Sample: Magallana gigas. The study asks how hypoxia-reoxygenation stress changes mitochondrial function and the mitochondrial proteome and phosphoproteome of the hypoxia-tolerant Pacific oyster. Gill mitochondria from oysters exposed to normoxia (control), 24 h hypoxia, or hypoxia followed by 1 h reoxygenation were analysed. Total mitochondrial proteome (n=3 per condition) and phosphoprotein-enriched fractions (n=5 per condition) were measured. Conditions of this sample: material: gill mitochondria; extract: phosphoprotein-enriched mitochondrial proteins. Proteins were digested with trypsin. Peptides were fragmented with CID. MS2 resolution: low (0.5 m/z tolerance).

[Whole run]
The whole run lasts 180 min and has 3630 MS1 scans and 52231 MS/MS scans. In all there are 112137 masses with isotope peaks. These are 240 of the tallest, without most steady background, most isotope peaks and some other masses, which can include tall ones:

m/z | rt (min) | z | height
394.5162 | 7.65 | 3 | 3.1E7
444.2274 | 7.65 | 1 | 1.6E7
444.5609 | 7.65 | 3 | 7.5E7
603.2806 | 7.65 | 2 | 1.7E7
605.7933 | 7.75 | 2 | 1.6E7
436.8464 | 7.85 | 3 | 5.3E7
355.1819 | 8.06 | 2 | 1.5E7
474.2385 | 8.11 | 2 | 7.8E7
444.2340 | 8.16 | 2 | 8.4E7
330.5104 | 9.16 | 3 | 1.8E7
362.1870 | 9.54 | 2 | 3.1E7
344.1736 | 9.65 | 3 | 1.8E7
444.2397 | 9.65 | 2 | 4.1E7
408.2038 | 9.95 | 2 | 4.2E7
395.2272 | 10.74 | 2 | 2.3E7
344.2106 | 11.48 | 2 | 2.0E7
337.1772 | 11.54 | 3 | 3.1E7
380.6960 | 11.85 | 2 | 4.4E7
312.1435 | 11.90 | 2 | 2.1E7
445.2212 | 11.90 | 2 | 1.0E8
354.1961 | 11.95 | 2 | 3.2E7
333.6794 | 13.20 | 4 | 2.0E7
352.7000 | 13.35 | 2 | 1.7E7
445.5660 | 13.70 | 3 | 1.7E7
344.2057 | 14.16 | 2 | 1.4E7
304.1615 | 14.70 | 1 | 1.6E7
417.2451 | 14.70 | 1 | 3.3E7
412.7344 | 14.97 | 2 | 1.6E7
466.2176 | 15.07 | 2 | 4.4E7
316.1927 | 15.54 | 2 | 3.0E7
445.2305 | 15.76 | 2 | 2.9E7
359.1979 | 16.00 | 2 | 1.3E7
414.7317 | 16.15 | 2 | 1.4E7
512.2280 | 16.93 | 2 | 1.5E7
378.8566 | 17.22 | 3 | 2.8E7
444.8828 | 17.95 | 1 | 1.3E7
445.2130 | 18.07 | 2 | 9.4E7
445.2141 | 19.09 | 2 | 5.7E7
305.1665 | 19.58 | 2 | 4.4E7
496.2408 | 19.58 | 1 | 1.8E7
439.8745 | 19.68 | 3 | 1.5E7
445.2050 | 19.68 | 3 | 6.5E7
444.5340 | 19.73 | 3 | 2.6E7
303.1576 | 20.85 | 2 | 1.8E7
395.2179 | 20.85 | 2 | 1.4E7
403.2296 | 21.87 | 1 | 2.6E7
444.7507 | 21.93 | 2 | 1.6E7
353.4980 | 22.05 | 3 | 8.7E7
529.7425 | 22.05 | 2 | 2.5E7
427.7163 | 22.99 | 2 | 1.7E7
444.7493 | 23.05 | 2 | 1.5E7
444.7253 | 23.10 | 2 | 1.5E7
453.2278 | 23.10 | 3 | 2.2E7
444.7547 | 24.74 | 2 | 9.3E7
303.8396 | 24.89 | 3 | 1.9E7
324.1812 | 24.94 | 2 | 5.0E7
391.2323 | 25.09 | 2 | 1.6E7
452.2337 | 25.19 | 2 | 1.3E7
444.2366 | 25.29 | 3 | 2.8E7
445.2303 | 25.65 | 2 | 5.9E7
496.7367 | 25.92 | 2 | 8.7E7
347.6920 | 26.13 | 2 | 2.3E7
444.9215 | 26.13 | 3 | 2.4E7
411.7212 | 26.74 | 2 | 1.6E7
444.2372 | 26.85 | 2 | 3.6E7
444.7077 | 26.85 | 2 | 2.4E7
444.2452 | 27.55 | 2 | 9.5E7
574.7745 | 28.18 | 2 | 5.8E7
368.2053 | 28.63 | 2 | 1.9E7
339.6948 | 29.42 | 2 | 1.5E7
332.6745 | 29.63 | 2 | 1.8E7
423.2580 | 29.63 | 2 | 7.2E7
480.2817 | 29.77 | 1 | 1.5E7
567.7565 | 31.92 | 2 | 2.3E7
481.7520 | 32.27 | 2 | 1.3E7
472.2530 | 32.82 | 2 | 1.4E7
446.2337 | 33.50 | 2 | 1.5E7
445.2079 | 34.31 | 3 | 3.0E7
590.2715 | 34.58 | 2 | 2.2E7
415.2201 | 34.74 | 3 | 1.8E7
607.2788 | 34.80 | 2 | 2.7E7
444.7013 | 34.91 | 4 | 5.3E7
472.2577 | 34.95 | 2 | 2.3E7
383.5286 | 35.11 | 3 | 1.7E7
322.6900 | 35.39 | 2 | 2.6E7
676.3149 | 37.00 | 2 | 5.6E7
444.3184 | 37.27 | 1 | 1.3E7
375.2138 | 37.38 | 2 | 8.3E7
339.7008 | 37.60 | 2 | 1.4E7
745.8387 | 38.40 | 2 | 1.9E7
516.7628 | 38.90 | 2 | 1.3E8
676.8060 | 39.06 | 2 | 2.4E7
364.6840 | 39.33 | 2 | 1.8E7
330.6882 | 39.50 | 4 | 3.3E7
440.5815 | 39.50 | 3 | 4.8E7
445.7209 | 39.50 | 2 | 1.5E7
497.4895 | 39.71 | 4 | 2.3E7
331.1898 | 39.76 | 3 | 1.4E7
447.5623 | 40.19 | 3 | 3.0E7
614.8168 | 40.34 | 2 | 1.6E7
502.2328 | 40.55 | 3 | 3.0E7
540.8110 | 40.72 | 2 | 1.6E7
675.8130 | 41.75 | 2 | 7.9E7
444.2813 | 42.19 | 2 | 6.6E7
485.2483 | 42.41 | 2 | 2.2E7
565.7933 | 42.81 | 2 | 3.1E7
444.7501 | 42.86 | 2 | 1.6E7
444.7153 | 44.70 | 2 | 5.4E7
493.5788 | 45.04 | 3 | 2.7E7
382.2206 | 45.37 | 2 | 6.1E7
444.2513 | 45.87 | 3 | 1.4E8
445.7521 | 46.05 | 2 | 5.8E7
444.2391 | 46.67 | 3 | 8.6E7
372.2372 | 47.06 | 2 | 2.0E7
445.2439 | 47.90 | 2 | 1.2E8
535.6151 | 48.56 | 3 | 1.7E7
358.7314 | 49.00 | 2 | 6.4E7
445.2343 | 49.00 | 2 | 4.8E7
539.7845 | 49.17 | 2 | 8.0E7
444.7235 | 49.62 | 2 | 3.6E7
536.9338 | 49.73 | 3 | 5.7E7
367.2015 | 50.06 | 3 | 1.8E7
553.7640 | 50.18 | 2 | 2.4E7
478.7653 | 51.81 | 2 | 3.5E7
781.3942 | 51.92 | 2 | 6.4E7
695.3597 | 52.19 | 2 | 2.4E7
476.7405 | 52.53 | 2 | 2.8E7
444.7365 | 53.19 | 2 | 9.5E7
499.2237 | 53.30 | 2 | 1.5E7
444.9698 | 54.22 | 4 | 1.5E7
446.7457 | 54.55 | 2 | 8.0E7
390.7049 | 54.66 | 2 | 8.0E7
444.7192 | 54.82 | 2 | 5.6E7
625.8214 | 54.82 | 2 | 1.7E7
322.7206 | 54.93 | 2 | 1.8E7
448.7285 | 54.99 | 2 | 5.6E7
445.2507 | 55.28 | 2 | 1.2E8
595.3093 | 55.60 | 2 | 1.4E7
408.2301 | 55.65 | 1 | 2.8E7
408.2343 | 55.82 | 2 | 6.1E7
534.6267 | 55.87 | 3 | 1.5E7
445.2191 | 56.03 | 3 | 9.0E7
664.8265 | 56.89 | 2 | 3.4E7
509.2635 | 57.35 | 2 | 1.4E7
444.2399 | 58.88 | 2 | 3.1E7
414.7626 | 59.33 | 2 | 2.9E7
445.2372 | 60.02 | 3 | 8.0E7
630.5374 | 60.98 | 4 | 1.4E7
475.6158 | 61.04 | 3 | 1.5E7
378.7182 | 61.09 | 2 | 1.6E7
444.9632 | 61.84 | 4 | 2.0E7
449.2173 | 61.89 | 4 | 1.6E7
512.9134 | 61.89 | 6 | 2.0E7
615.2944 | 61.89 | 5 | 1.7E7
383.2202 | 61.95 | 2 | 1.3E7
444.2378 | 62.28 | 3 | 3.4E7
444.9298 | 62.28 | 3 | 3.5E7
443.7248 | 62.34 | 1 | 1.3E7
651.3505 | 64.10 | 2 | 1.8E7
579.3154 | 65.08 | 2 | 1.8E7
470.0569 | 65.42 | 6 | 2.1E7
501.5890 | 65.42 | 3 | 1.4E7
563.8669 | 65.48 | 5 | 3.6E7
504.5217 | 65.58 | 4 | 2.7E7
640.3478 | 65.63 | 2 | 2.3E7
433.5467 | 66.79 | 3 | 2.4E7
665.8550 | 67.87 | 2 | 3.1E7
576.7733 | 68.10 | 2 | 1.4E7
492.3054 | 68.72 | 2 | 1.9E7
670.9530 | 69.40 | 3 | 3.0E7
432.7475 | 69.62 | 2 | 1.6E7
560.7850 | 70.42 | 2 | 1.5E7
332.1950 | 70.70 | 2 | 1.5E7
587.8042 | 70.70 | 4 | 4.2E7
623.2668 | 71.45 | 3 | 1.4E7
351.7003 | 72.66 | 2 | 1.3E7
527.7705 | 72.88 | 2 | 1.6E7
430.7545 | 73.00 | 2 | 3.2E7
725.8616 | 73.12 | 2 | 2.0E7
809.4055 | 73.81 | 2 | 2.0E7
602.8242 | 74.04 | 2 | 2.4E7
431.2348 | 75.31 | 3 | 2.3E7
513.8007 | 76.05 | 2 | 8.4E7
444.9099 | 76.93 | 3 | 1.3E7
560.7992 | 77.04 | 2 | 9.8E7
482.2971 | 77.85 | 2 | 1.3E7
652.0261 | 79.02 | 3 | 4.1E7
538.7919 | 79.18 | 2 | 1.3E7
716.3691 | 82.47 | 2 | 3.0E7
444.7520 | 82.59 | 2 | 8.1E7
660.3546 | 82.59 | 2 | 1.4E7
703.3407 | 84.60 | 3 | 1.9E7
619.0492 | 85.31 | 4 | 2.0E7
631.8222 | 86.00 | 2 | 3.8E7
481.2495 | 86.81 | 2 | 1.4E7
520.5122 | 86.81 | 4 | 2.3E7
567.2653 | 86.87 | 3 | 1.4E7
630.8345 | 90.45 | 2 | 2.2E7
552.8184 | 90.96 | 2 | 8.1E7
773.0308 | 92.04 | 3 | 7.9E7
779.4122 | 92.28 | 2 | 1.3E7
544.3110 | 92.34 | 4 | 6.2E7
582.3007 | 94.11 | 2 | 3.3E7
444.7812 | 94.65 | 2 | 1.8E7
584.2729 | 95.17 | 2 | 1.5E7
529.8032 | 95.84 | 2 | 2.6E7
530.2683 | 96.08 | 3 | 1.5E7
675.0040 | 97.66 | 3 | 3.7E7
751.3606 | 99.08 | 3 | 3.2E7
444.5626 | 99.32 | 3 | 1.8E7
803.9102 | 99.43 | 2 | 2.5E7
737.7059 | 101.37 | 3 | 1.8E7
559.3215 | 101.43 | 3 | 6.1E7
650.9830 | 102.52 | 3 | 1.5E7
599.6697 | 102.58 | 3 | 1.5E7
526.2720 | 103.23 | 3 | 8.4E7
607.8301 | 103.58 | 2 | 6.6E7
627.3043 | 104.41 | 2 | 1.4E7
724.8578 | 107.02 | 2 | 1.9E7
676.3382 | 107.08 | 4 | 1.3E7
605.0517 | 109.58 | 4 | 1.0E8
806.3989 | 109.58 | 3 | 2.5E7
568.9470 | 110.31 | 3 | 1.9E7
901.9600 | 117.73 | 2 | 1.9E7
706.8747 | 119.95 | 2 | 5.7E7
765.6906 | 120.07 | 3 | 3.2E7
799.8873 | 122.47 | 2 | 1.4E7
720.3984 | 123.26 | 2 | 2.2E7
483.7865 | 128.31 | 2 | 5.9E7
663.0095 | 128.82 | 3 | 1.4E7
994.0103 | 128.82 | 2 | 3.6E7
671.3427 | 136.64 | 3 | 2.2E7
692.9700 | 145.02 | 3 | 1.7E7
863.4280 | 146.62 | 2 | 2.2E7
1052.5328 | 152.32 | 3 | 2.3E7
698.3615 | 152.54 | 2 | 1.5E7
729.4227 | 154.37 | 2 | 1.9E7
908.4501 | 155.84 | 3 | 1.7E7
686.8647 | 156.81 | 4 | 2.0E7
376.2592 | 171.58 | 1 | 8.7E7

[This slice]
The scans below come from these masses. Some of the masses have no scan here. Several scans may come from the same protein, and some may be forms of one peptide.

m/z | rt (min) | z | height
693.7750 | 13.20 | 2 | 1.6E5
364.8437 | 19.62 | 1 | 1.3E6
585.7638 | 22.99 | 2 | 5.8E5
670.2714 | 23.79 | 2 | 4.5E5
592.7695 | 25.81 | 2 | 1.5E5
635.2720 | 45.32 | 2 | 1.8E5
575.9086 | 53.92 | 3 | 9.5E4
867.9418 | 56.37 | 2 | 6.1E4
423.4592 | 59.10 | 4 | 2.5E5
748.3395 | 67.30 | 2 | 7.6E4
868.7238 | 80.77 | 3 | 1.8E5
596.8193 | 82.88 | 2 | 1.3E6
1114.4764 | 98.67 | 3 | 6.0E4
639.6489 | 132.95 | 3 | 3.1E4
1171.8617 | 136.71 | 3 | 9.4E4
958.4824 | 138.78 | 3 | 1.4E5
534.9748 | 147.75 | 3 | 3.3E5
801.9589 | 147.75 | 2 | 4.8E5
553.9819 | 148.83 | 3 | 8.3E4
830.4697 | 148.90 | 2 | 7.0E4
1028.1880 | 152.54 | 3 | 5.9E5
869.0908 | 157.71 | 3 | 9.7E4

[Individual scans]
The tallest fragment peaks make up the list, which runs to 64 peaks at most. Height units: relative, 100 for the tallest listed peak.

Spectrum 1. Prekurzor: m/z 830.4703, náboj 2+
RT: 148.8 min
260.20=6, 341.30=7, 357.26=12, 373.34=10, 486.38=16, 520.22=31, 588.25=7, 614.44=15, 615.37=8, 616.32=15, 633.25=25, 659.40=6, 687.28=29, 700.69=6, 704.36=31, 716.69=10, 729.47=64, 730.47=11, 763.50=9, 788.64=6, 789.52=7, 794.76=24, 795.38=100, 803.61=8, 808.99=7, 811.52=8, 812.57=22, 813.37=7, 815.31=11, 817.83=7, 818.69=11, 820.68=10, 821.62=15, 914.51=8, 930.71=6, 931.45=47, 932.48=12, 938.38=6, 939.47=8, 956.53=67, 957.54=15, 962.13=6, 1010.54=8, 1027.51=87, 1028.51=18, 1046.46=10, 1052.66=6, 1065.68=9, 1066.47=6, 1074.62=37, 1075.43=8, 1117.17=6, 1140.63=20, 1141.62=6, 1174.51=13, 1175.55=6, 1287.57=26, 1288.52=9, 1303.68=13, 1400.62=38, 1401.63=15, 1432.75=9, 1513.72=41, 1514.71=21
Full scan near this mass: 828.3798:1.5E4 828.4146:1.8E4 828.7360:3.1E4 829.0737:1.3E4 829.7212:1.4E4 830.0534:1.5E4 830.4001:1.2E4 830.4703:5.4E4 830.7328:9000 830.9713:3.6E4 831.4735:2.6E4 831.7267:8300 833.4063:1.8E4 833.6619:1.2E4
Peak assignments: 260.20 is y(2), 373.34 is y(3), 486.38 is y(4), 614.44 is y(5), 729.47 is y(6), 956.53 is y(8), 1027.51 is y(9), 1140.63 is y(10), 1303.68 is y(11), 1432.75 is y(12), 357.26 is b(3), 520.22 is b(4), 633.25 is b(5), 704.36 is b(6), 931.45 is b(8), 1046.46 is b(9), 1174.51 is b(10), 1287.57 is b(11), 1400.62 is b(12), 1513.72 is b(13), 811.52 is y(7)-NH3, 938.38 is y(8)-H2O, 939.47 is y(8)-NH3, 1010.54 is y(9)-NH3, 687.28 is b(6)-NH3, 815.31 is b(7)-NH3, 914.51 is b(8)-NH3, 821.62 is parent-H2O++, 730.47 is y(6) 13C, 932.48 is b(8) 13C, 957.54 is y(8) 13C, 1028.51 is y(9) 13C, 1141.62 is y(10) 13C, 1175.55 is b(10) 13C, 1288.52 is b(11) 13C, 1401.63 is b(12) 13C, 1514.71 is b(13) 13C
Matches: {"(cam)-GLEYLAQVDQLLIK": 0.70, "other": 0.30}

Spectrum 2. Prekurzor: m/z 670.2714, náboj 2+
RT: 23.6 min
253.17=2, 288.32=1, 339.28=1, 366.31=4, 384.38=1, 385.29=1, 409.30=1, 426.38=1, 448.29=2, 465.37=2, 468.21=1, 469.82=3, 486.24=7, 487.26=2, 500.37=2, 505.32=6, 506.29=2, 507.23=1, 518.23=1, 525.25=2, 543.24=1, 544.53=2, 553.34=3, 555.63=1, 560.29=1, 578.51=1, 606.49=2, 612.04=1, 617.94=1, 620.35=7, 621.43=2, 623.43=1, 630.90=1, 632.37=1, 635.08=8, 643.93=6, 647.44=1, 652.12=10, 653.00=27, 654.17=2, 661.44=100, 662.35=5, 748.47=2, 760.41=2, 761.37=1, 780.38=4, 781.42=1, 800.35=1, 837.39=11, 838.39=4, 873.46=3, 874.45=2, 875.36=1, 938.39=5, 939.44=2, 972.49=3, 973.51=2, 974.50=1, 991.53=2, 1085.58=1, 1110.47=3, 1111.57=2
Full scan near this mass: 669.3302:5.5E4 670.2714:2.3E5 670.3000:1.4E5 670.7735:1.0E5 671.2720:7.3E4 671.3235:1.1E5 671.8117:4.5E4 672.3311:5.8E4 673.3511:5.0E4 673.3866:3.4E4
Peak assignments: 448.29 is y(3), 505.32 is y(4), 620.35 is y(5), 780.38 is y(6), 837.39 is y(7), 938.39 is y(8), 469.82 is y(8)++, 1110.47 is y(10), 486.24 is b(5)-NH3, 661.44 is parent-H2O++, 506.29 is y(4) 13C, 621.43 is y(5) 13C, 781.42 is y(6) 13C, 838.39 is y(7) 13C, 939.44 is y(8) 13C, 1111.57 is y(10) 13C
Matches: {"QTGDTGC(cam)DGC(cam)LR": 0.99}

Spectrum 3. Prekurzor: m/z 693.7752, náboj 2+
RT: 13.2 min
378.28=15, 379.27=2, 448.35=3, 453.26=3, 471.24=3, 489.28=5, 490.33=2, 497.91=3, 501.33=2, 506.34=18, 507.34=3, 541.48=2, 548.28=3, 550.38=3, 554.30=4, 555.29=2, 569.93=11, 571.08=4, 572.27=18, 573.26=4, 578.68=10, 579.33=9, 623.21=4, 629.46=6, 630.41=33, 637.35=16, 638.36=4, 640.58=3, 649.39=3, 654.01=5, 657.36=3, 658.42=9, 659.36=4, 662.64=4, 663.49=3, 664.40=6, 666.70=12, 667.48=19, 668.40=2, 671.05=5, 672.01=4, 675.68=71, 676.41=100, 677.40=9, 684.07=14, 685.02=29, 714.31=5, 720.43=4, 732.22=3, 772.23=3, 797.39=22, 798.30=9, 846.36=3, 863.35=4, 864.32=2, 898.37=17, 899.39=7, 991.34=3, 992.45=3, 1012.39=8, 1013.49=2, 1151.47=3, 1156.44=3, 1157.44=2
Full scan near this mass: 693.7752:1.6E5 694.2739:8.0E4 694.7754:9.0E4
Peak assignments: none
Matches: not identified

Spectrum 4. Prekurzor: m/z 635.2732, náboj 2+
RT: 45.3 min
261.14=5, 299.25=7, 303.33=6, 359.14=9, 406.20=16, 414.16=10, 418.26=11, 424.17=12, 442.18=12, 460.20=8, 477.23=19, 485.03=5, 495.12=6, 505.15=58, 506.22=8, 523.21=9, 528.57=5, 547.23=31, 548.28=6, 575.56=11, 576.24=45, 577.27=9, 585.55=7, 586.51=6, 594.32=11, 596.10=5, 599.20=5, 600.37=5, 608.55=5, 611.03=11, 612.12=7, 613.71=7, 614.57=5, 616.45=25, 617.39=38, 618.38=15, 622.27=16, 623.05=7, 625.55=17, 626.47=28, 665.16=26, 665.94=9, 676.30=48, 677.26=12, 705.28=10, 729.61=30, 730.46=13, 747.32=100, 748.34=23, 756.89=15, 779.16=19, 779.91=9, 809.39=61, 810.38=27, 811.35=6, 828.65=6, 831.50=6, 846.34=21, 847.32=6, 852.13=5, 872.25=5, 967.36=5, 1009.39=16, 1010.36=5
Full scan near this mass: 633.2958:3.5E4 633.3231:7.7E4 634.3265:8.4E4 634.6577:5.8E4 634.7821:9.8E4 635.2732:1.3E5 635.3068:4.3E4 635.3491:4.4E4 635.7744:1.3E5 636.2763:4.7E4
Peak assignments: 418.26 is y(3), 547.23 is y(4), 676.30 is y(5), 747.32 is y(6), 846.34 is y(7), 1009.39 is y(8), 261.14 is b(2), 424.17 is b(3), 523.21 is b(4), 594.32 is b(5), 967.36 is b(8), 406.20 is b(3)-H2O, 576.24 is b(5)-H2O, 705.28 is b(6)-H2O, 495.12 is a(4), 505.15 is y(8)++ or b(4)-H2O, 626.47 is parent-H2O++, 548.28 is y(4) 13C, 577.27 is b(5)-H2O 13C, 677.26 is y(5) 13C, 748.34 is y(6) 13C, 847.32 is y(7) 13C, 1010.36 is y(8) 13C
Matches: {"EMYVAEEDQR": 0.99}

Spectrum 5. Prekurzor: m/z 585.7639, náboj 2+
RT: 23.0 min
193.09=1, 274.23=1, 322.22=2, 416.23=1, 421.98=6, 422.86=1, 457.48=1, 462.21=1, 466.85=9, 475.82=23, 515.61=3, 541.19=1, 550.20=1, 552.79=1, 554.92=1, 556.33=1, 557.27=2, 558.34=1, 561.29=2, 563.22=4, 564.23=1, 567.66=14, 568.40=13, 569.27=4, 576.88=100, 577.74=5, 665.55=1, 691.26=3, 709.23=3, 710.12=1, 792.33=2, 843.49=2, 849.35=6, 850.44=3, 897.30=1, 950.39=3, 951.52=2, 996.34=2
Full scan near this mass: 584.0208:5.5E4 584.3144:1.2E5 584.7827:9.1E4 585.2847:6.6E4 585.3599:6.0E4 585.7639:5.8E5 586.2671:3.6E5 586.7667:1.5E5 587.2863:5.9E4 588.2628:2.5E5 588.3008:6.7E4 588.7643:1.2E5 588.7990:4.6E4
Peak assignments: 563.22 is y(4), 691.26 is y(5), 792.33 is y(6), 849.35 is y(7), 950.39 is y(8), 475.82 is y(8)++, 322.22 is b(3), 897.30 is b(8), 996.34 is b(9), 466.85 is y(8)-H2O++, 462.21 is b(5)-H2O, 576.88 is parent-H2O++, 564.23 is y(4) 13C, 850.44 is y(7) 13C, 951.52 is y(8) 13C
Matches: {"GYTGTQC(cam)EVR": 0.99}

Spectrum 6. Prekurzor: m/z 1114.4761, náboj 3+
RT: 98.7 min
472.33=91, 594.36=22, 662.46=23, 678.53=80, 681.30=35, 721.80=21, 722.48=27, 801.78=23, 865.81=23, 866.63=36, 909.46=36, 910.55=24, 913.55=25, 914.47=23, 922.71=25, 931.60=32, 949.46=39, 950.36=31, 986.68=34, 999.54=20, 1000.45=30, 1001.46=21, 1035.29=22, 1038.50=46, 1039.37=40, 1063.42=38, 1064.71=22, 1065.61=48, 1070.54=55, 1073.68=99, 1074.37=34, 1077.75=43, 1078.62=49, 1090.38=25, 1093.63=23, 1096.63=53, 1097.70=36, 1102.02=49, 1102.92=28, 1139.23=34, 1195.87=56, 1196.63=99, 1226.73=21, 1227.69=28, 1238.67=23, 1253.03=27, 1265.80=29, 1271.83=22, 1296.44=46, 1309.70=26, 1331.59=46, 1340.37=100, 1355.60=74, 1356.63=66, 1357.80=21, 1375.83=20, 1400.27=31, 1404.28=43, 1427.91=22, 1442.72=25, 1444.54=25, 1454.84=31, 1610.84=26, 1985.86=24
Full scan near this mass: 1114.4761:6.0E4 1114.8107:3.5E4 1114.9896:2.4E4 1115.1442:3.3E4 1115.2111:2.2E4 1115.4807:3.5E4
Peak assignments: 594.36 is y(5), 681.30 is y(6), 909.46 is y(8), 1038.50 is y(9), 1355.60 is y(12), 678.53 is y(12)++, 1442.72 is y(13), 721.80 is y(13)++, 801.78 is y(14)++, 865.81 is y(15)++, 922.71 is y(16)++, 986.68 is y(17)++, 1340.37 is y(23)++, 949.46 is b(10), 1063.42 is b(11), 913.55 is y(16)-H2O++, 1265.80 is b(23)-H2O++, 1444.54 is b(27)-H2O++, 910.55 is y(8) 13C, 1356.63 is y(12) 13C
Matches: {"TTETTGASSLNM(ox)C(cam)QLQC(cam)SPGYEDISGTC(cam)EK": 0.90}

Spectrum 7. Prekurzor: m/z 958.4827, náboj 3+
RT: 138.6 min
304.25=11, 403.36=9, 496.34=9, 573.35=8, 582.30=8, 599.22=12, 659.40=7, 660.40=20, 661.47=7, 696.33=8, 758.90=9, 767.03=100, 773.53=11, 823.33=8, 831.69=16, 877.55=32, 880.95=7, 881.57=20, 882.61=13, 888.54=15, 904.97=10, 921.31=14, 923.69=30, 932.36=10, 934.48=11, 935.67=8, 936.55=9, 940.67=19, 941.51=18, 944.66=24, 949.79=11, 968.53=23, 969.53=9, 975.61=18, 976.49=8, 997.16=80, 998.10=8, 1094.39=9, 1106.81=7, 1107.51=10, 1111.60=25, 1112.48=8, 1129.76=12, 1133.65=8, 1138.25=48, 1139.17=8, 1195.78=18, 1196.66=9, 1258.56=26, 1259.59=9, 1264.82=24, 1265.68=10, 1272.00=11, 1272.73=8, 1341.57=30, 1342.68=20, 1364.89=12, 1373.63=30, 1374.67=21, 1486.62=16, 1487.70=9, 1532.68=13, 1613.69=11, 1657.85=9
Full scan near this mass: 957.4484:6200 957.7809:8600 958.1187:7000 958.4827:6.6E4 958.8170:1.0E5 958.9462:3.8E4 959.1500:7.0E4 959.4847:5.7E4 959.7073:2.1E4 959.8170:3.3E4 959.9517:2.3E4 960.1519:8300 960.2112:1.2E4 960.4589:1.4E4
Peak assignments: 573.35 is y(5), 660.40 is y(6), 773.53 is y(7), 888.54 is y(8), 975.61 is y(9), 1532.68 is y(14), 767.03 is y(14)++, 831.69 is y(15)++, 904.97 is y(16)++, 997.16 is y(18)++, 1138.25 is y(21)++, 1195.78 is y(22)++, 599.22 is b(6), 696.33 is b(7), 881.57 is b(9), 968.53 is b(10), 1341.57 is b(13), 1107.51 is b(21)++, 1264.82 is b(24)++, 944.66 is y(17)-H2O++, 582.30 is b(6)-NH3, 661.47 is y(6) 13C, 882.61 is b(9) 13C, 969.53 is b(10) 13C, 976.49 is y(9) 13C, 1342.68 is b(13) 13C
Matches: {"IASVLDPNASPFEPFGQQSDLSNLQAK": 0.99}

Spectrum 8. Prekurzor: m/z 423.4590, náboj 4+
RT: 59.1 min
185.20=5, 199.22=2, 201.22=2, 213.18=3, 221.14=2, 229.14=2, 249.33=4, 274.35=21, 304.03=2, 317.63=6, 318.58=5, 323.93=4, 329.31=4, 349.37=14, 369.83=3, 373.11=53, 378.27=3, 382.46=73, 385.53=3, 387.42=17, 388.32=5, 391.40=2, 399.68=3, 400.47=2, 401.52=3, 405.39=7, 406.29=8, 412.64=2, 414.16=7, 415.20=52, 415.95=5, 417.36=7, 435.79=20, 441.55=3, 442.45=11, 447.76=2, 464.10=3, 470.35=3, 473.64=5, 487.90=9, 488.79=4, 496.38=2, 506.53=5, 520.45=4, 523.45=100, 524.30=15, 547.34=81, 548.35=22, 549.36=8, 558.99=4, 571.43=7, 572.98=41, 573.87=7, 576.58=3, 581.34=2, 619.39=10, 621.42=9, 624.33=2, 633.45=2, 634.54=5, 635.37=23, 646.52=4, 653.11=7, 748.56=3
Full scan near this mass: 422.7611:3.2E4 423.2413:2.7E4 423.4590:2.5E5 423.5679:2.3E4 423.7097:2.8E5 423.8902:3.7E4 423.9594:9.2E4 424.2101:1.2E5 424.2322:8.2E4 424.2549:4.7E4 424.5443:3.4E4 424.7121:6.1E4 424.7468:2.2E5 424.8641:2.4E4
Peak assignments: 274.35 is y(2), 387.42 is y(3), 547.34 is y(4), 646.52 is y(5), 523.45 is b(9)++, 349.37 is b(9)+++, 572.98 is b(10)++, 382.46 is b(10)+++, 435.79 is b(11)+++, 487.90 is y(8)++ or b(8)++, 388.32 is y(3) 13C, 548.35 is y(4) 13C
Matches: {"LHDHDVPC(cam)AVC(cam)LVR": 0.50, "IHDHDVPC(cam)AVC(cam)LVR": 0.50}
These differ only by I and L, which have the same mass.

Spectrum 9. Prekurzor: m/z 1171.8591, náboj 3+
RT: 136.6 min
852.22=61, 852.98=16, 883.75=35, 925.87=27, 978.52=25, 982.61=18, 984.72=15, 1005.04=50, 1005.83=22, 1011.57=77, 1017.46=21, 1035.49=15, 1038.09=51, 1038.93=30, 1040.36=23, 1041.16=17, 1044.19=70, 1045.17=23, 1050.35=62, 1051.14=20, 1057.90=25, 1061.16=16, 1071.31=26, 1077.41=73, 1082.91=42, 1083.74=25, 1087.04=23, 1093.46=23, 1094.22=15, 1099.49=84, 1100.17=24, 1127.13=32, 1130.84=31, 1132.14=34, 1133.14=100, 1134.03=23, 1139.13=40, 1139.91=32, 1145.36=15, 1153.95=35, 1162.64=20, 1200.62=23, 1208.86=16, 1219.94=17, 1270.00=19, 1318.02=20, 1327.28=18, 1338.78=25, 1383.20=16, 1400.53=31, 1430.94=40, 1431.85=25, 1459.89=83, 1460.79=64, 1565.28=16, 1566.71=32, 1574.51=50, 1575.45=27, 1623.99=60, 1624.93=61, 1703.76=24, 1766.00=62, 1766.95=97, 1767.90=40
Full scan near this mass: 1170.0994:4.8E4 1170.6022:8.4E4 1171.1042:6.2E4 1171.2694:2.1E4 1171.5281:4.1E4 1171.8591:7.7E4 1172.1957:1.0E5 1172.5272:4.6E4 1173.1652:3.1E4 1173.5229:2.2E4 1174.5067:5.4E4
Peak assignments: none
Matches: unidentified

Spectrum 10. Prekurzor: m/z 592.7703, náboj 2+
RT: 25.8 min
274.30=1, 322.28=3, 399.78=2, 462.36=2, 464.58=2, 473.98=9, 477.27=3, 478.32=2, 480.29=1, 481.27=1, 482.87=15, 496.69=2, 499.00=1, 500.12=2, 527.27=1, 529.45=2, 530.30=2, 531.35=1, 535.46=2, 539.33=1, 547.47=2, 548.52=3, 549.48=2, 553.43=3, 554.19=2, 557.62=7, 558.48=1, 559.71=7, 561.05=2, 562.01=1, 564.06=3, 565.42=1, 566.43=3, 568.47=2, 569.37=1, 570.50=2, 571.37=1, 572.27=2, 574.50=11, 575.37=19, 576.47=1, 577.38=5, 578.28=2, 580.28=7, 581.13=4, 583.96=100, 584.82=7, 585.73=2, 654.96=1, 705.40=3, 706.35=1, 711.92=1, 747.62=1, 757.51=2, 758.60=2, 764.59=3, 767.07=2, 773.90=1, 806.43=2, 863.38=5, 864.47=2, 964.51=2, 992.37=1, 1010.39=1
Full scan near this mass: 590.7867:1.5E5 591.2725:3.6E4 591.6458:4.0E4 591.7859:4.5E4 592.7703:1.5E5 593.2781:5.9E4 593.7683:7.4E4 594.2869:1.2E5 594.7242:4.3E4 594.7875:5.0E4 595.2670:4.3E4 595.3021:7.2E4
Relative to scan 5, the neutral mass is about 14.01 Da heavier. The peaks in common include scan 5's b(3). Moved by the same mass, divided by the ion's charge: that scan's y(4) to 577.38, y(5) to 705.40, y(7) to 863.38, y(8)++ to 482.87.
Peak assignments: 577.38 is y(4), 705.40 is y(5), 863.38 is y(7), 482.87 is y(8)++, 322.28 is b(3), 473.98 is y(8)-H2O++, 580.28 is a(6), 583.96 is parent-H2O++, 578.28 is y(4) 13C, 706.35 is y(5) 13C, 864.47 is y(7) 13C
Matches: {"GYTGTQC(cam)E(me)VR": 0.90}

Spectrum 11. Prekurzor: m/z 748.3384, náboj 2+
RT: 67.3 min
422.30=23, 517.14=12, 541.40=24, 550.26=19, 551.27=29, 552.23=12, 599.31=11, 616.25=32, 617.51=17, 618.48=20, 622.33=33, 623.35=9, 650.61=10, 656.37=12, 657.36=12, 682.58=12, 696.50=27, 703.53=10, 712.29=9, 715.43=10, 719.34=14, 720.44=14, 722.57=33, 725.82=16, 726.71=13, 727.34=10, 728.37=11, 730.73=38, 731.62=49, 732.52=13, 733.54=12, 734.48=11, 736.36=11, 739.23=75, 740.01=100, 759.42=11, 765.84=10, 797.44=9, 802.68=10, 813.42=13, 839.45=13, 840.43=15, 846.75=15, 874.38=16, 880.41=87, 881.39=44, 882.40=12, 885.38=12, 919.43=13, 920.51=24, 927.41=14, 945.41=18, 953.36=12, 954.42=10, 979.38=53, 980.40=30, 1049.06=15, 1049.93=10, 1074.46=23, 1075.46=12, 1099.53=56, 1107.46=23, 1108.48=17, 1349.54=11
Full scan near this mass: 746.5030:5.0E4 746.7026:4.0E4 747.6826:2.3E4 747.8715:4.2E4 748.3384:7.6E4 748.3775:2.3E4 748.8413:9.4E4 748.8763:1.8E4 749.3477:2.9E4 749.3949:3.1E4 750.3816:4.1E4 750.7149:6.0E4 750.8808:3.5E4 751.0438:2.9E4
Peak assignments: 422.30 is y(3), 551.27 is y(4), 622.33 is y(5), 880.41 is y(7), 979.38 is y(8), 1107.46 is y(9), 517.14 is b(5), 616.25 is b(6), 874.38 is b(8), 945.41 is b(9), 1074.46 is b(10), 1349.54 is b(12), 599.31 is b(6)-NH3, 727.34 is b(7)-H2O, 728.37 is b(7)-NH3, 927.41 is b(9)-H2O, 739.23 is parent-H2O++, 552.23 is y(4) 13C, 623.35 is y(5) 13C, 881.39 is y(7) 13C, 980.40 is y(8) 13C, 1075.46 is b(10) 13C, 1108.48 is y(9) 13C
Matches: {"MGAEQVEEAEFQK": 0.99}

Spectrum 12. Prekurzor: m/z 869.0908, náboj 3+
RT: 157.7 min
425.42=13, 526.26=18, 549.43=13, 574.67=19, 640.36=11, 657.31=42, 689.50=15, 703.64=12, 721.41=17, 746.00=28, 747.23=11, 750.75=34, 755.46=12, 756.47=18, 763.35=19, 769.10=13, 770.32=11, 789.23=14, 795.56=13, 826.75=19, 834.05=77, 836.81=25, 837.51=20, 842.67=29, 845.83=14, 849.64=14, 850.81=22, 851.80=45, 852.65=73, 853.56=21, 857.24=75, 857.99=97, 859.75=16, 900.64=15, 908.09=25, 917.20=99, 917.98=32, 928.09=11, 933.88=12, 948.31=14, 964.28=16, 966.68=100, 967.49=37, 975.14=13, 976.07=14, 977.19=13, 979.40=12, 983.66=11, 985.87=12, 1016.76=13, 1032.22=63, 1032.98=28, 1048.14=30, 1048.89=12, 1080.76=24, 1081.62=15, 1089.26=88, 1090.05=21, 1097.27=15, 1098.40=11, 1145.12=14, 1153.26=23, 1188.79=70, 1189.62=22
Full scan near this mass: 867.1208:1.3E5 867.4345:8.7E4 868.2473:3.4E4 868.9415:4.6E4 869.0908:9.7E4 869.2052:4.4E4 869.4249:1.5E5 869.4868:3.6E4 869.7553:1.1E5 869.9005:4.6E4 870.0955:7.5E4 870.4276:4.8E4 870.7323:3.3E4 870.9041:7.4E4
Peak assignments: 721.41 is y(6), 849.64 is y(7), 425.42 is y(7)++, 964.28 is y(8), 689.50 is y(12)++, 746.00 is y(13)++, 795.56 is y(14)++, 852.65 is y(15)++, 917.20 is y(16)++, 966.68 is y(17)++, 1032.22 is y(18)++, 1089.26 is y(19)++, 1153.26 is y(20)++, 1188.79 is y(21)++, 526.26 is b(5)-NH3, 657.31 is b(6)-NH3
Matches: {"QTAQNMVENVLNDAIDKVESMQK": 0.99}

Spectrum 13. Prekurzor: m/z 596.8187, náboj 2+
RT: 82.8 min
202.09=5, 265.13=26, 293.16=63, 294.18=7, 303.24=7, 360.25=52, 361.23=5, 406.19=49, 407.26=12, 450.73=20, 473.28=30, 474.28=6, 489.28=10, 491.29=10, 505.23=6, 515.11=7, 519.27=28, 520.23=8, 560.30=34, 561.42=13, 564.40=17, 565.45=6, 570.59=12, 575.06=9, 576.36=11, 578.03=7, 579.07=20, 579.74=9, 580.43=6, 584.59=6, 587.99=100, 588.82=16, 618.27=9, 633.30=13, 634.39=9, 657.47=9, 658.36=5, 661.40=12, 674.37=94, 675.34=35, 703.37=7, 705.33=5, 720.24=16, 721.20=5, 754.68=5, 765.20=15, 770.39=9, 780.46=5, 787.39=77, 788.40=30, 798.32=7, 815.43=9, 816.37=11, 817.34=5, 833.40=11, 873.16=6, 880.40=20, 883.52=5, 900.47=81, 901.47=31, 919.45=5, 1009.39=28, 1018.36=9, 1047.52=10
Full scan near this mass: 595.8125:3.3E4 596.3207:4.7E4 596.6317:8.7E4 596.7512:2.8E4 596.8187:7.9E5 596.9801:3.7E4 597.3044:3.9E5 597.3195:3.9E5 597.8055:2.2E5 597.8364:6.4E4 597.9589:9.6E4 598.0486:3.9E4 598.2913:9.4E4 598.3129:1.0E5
Peak assignments: 303.24 is y(2), 360.25 is y(3), 473.28 is y(4), 560.30 is y(5), 674.37 is y(6), 787.39 is y(7), 900.47 is y(8), 450.73 is y(8)++, 293.16 is b(2), 406.19 is b(3), 519.27 is b(4), 633.30 is b(5), 720.24 is b(6), 833.40 is b(7), 1018.36 is b(9), 770.39 is y(7)-NH3, 883.52 is y(8)-NH3, 703.37 is b(6)-NH3, 815.43 is b(7)-H2O, 816.37 is b(7)-NH3, 265.13 is a(2), 491.29 is a(4), 587.99 is parent-H2O++, 361.23 is y(3) 13C, 407.26 is b(3) 13C, 474.28 is y(4) 13C, 520.23 is b(4) 13C, 561.42 is y(5) 13C, 675.34 is y(6) 13C, 721.20 is b(6) 13C, 788.40 is y(7) 13C, 817.34 is b(7)-NH3 13C, 901.47 is y(8) 13C
Matches: {"YEILNSLGQR": 0.99}

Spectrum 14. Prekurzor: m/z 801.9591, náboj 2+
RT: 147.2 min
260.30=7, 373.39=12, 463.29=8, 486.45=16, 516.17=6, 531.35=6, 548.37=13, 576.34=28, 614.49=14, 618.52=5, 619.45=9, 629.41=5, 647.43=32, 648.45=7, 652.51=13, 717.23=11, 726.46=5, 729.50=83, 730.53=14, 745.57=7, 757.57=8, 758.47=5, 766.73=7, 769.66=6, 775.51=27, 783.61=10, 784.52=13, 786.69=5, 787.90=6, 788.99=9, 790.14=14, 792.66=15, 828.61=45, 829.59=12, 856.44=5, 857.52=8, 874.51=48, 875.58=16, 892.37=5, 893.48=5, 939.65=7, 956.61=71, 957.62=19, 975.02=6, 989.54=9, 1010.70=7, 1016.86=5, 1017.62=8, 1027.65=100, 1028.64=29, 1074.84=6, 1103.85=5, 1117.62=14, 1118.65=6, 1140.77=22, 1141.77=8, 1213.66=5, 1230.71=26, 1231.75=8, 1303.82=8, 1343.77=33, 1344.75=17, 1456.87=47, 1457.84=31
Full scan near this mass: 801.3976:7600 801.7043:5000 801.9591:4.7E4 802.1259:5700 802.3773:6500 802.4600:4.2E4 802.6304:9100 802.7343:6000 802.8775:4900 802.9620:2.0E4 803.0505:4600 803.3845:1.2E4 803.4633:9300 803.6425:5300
Peak assignments: 260.30 is y(2), 373.39 is y(3), 486.45 is y(4), 614.49 is y(5), 729.50 is y(6), 828.61 is y(7), 956.61 is y(8), 1027.65 is y(9), 1140.77 is y(10), 1303.82 is y(11), 652.51 is y(11)++, 717.23 is y(12)++, 463.29 is b(4), 576.34 is b(5), 647.43 is b(6), 775.51 is b(7), 874.51 is b(8), 989.54 is b(9), 1117.62 is b(10), 1230.71 is b(11), 1343.77 is b(12), 1456.87 is b(13), 939.65 is y(8)-NH3, 1010.70 is y(9)-NH3, 629.41 is b(6)-H2O, 856.44 is b(8)-H2O, 857.52 is b(8)-NH3, 1213.66 is b(11)-NH3, 548.37 is a(5), 619.45 is a(6), 648.45 is b(6) 13C, 730.53 is y(6) 13C, 829.59 is y(7) 13C, 875.58 is b(8) 13C, 957.62 is y(8) 13C, 1028.64 is y(9) 13C, 1118.65 is b(10) 13C, 1141.77 is y(10) 13C, 1231.75 is b(11) 13C, 1344.75 is b(12) 13C, 1457.84 is b(13) 13C
Matches: {"GLEYLAQVDQLLIK": 0.99}

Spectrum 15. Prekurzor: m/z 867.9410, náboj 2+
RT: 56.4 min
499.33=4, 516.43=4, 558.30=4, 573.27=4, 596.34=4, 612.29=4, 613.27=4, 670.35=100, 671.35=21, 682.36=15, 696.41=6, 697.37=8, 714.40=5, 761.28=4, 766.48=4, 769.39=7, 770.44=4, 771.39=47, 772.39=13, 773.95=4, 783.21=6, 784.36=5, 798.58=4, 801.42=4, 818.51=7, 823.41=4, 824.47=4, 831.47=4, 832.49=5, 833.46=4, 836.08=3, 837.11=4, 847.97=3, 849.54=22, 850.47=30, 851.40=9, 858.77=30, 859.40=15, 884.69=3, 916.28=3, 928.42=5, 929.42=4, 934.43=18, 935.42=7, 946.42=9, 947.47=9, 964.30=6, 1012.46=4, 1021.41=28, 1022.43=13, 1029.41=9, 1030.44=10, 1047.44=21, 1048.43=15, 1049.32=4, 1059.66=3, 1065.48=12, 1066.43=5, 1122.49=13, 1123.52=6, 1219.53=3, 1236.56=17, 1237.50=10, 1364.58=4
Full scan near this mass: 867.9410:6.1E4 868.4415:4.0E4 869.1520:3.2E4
Peak assignments: 573.27 is y(6), 670.35 is y(7), 771.39 is y(8), 934.43 is y(9), 1021.41 is y(10), 1122.49 is y(11), 1236.56 is y(12), 1364.58 is y(13), 499.33 is b(5), 613.27 is b(6), 714.40 is b(7), 801.42 is b(8), 964.30 is b(9), 1065.48 is b(10), 596.34 is b(6)-NH3, 696.41 is b(7)-H2O, 697.37 is b(7)-NH3, 946.42 is b(9)-H2O, 947.47 is b(9)-NH3, 1047.44 is b(10)-H2O, 858.77 is parent-H2O++, 671.35 is y(7) 13C, 772.39 is y(8) 13C, 935.42 is y(9) 13C, 1022.43 is y(10) 13C, 1066.43 is b(10) 13C, 1123.52 is y(11) 13C, 1237.50 is y(12) 13C
Matches: {"IGSLQNTSYTPGGGQVR": 0.99}

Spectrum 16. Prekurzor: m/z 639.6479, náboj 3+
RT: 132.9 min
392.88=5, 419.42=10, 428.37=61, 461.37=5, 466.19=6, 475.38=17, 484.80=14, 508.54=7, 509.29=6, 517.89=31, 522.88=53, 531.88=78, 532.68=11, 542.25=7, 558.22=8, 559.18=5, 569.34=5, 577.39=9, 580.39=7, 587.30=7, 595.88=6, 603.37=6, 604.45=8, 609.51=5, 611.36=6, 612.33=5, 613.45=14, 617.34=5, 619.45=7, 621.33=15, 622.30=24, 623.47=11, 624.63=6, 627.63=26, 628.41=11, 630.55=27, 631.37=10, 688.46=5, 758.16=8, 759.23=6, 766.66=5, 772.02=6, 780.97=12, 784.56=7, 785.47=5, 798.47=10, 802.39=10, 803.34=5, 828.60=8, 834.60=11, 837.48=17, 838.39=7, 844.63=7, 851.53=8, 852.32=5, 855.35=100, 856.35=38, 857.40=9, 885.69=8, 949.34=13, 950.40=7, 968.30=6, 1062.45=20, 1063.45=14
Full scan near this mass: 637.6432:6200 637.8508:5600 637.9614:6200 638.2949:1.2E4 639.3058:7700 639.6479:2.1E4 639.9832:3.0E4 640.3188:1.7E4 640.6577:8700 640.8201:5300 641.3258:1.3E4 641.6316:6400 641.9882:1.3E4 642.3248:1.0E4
Peak assignments: 542.25 is y(4), 758.16 is y(6), 855.35 is y(7), 428.37 is y(7)++, 968.30 is y(8), 484.80 is y(8)++, 558.22 is y(9)++, 802.39 is b(7), 949.34 is b(8), 475.38 is b(8)++, 1062.45 is b(9), 531.88 is b(9)++, 580.39 is b(10)++, 688.46 is b(12)++, 798.47 is b(14)++, 522.88 is b(9)-H2O++, 803.34 is b(7) 13C, 856.35 is y(7) 13C, 950.40 is b(8) 13C, 1063.45 is b(9) 13C
Matches: {"YHGPFTVFLPTDYGFR": 0.90}

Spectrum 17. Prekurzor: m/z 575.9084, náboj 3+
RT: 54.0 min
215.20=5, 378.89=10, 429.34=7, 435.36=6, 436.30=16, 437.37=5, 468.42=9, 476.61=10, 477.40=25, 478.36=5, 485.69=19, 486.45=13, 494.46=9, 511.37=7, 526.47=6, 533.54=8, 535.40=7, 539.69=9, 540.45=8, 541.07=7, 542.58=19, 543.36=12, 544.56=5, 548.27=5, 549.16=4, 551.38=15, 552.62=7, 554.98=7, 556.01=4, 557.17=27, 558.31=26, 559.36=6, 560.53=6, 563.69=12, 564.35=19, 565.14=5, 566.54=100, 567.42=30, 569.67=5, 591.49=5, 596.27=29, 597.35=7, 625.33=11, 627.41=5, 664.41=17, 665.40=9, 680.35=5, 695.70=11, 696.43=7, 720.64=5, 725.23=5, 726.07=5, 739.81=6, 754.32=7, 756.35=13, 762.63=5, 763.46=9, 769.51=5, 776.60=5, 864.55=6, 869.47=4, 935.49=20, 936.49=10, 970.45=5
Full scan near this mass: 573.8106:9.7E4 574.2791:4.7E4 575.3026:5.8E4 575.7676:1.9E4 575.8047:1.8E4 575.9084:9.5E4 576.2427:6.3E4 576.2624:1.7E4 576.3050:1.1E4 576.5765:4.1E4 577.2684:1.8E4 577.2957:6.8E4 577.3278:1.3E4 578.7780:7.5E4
Peak assignments: 436.30 is y(3), 596.27 is y(4), 756.35 is y(5), 378.89 is y(5)++, 429.34 is y(6)++, 551.38 is y(8)++, 526.47 is b(4), 625.33 is b(5), 754.32 is b(6), 869.47 is b(7), 435.36 is b(7)++, 970.45 is b(8), 485.69 is b(8)++, 726.07 is b(11)++, 776.60 is b(12)++, 597.35 is y(4) 13C
Matches: {"(cam)-IFHAVEDTC(cam)C(cam)C(cam)TR": 0.50, "IFH(cam)AVEDTC(cam)C(cam)C(cam)TR": 0.25, "other": 0.25}
Same sequence; the site is what is uncertain.

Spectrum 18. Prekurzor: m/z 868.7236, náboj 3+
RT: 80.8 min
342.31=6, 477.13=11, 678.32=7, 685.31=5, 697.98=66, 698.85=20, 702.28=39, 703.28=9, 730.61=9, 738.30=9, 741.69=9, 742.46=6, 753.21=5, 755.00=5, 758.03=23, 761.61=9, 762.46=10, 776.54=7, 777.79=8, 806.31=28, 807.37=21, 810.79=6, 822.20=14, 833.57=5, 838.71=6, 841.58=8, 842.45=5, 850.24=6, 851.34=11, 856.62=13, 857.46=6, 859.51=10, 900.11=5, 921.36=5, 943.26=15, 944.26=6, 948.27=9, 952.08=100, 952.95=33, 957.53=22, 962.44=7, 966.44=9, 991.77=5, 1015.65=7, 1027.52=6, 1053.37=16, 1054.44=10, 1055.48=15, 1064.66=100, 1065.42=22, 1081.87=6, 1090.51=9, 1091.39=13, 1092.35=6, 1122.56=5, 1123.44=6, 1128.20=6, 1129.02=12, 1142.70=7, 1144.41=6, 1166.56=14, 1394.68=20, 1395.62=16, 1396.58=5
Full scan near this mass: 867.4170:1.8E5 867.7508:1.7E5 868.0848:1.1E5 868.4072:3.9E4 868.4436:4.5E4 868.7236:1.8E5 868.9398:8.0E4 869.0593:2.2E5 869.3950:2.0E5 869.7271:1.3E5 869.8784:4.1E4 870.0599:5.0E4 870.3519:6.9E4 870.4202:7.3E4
Peak assignments: 806.31 is y(7), 966.44 is y(8), 1053.37 is y(9), 1166.56 is y(10), 758.03 is y(13)++, 822.20 is y(14)++, 952.08 is y(16)++, 1064.66 is y(18)++, 477.13 is b(4), 702.28 is b(6), 962.44 is b(8), 1090.51 is b(9), 1091.39 is b(19)++, 1055.48 is y(18)-H2O++, 685.31 is b(6)-NH3, 810.79 is b(14)-H2O++, 948.27 is b(16)++ or y(8)-H2O, 703.28 is b(6) 13C, 1054.44 is y(9) 13C
Matches: {"GQYQPQPYQTSC(cam)ISC(cam)PANTFTR": 0.90}

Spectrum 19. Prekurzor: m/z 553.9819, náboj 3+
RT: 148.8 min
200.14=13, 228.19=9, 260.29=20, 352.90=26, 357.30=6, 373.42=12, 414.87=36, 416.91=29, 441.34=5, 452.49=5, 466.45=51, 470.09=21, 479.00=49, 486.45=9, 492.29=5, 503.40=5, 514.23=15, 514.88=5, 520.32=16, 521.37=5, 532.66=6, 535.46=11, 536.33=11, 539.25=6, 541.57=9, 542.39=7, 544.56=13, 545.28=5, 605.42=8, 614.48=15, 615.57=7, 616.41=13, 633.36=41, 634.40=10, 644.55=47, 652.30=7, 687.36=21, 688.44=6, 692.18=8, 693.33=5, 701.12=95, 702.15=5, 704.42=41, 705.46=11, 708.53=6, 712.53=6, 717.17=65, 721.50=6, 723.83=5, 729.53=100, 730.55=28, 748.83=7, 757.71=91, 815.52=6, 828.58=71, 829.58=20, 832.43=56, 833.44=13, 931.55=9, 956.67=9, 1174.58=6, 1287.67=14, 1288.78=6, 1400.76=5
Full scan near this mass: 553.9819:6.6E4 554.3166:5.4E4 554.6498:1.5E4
Compared with scan 14, the neutral mass is about 57.02 Da heavier. Recurring here: that scan's y(3), y(4), y(5), y(6), y(7), y(8), y(11)++ and y(12)++. Moved by the same mass: that scan's b(4) to 520.32, b(5) to 633.36, b(6) to 704.42, b(7) to 832.43, b(8) to 931.55.
Peak assignments: 260.29 is y(2), 373.42 is y(3), 486.45 is y(4), 614.48 is y(5), 729.53 is y(6), 828.58 is y(7), 414.87 is y(7)++, 956.67 is y(8), 479.00 is y(8)++, 514.23 is y(9)++, 652.30 is y(11)++, 717.17 is y(12)++, 228.19 is b(2), 357.30 is b(3), 520.32 is b(4), 633.36 is b(5), 704.42 is b(6), 352.90 is b(6)++, 832.43 is b(7), 416.91 is b(7)++, 931.55 is b(8), 466.45 is b(8)++, 1174.58 is b(10), 1287.67 is b(11), 644.55 is b(11)++, 1400.76 is b(12), 701.12 is b(12)++, 757.71 is b(13)++, 712.53 is y(6)-NH3, 470.09 is y(8)-H2O++, 687.36 is b(6)-NH3, 815.52 is b(7)-NH3, 200.14 is a(2), 492.29 is a(4), 605.42 is a(5), 521.37 is b(4) 13C, 615.57 is y(5) 13C, 634.40 is b(5) 13C, 688.44 is b(6)-NH3 13C, 705.46 is b(6) 13C, 730.55 is y(6) 13C, 829.58 is y(7) 13C, 833.44 is b(7) 13C, 1288.78 is b(11) 13C
Matches: {"(cam)-GLEYLAQVDQLLIK": 0.50, "other": 0.50}

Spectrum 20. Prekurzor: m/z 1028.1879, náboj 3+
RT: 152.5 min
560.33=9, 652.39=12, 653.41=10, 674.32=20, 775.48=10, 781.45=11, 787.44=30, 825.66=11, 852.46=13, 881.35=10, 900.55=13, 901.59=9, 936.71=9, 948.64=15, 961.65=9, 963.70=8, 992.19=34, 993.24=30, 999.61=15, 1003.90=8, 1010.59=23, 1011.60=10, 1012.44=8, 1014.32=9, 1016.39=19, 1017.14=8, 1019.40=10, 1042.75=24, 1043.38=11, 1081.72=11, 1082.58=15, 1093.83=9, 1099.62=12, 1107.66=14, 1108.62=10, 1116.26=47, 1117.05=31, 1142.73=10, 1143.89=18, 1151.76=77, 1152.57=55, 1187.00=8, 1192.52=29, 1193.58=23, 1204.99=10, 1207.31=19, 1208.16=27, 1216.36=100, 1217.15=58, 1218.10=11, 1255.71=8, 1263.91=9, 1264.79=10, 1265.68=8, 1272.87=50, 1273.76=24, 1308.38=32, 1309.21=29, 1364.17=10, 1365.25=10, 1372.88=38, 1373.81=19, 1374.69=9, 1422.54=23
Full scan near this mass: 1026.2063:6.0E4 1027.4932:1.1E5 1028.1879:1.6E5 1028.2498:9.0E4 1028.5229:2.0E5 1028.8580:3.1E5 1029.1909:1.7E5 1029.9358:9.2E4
Compared with scan 13, the neutral mass is about 1889.92 Da heavier. Shared peaks include that scan's y(5), y(6), y(7) and y(8).
Peak assignments: 560.33 is y(5), 674.32 is y(6), 787.44 is y(7), 900.55 is y(8), 1192.52 is y(10), 825.66 is y(14)++, 963.70 is y(16)++, 992.19 is y(17)++, 1042.75 is y(18)++, 1116.26 is y(19)++, 1151.76 is y(20)++, 1216.36 is y(21)++, 1272.87 is y(22)++, 1308.38 is y(23)++, 1372.88 is y(24)++, 1422.54 is y(25)++, 948.64 is y(25)+++, 652.39 is b(6), 781.45 is b(7), 852.46 is b(8), 999.61 is b(9), 1204.99 is b(21)++, 1082.58 is b(10)-H2O, 901.59 is y(8) 13C, 1193.58 is y(10) 13C
Matches: {"(pyro)-QKVEALEAFTGFETNNKYEILNSLGQR": 0.99}

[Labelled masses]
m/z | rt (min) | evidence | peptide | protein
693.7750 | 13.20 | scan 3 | no label | -
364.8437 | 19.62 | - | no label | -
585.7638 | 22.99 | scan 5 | GYTGTQC(cam)EVR | Fibropellin-1 (A0A8W8JHD7)
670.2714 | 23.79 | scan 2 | QTGDTGC(cam)DGC(cam)LR | Fibropellin-1 (A0A8W8JHD7)
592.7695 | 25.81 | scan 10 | GYTGTQC(cam)E(me)VR | Fibropellin-1 (A0A8W8JHD7)
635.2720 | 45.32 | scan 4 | EMYVAEEDQR | Microtubule-associated protein (A0A8W8NBP9)
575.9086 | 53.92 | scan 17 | (cam)-IFHAVEDTC(cam)C(cam)C(cam)TR (only a guess) | Phospholipid scramblase (A0A8W8J213), if the peptide is right
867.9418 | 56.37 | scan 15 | IGSLQNTSYTPGGGQVR | Microtubule-associated protein (A0A8W8NBP9)
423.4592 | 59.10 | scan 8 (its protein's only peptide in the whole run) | LHDHDVPC(cam)AVC(cam)LVR (I or L uncertain) | Short-chain collagen C4 (A0A8W8JHN4) (rests on one peptide)
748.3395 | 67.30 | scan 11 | MGAEQVEEAEFQK | Microtubule-associated protein (A0A8W8NBP9)
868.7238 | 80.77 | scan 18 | GQYQPQPYQTSC(cam)ISC(cam)PANTFTR | Fibropellin-1 (A0A8W8JHD7)
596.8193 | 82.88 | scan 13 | YEILNSLGQR | Phospholipid scramblase (A0A8W8J213)
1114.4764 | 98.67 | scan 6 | TTETTGASSLNM(ox)C(cam)QLQC(cam)SPGYEDISGTC(cam)EK | Fibropellin-1 (A0A8W8JHD7)
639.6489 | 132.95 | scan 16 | YHGPFTVFLPTDYGFR | Stabilin-2 (K1Q6Z5)
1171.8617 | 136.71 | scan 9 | no label | -
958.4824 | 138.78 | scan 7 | IASVLDPNASPFEPFGQQSDLSNLQAK | Microtubule-associated protein (A0A8W8NBP9)
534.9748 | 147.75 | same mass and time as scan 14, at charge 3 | GLEYLAQVDQLLIK | Phospholipid scramblase (A0A8W8J213)
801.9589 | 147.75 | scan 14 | GLEYLAQVDQLLIK | Phospholipid scramblase (A0A8W8J213)
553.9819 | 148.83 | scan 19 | (cam)-GLEYLAQVDQLLIK (uncertain) | Phospholipid scramblase (A0A8W8J213), if the peptide is right
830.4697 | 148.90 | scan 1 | (cam)-GLEYLAQVDQLLIK (uncertain) | Phospholipid scramblase (A0A8W8J213), if the peptide is right
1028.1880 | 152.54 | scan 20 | (pyro)-QKVEALEAFTGFETNNKYEILNSLGQR | Phospholipid scramblase (A0A8W8J213)
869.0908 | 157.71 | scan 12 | QTAQNMVENVLNDAIDKVESMQK | Microtubule-associated protein (A0A8W8NBP9)

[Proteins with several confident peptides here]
- Scans 2, 5, 6, 10 and 18: 4 peptides of Fibropellin-1 (A0A8W8JHD7, Magallana gigas). These scans cover residues 3388-3421, 3528-3557 and 3931-3940 of its 4053 residues.
- Scans 4, 7, 11, 12 and 15: 5 peptides of Microtubule-associated protein (A0A8W8NBP9, Magallana gigas). These scans cover residues 52-78, 428-437, 882-894, 1070-1092 and 1346-1362 of its 1518 residues.
- Scans 13, 14 and 20: 3 peptides of Phospholipid scramblase (A0A8W8J213, Magallana gigas). These scans cover residues 50-90 of its 270 residues. Scans 1, 17 and 19 may belong here too.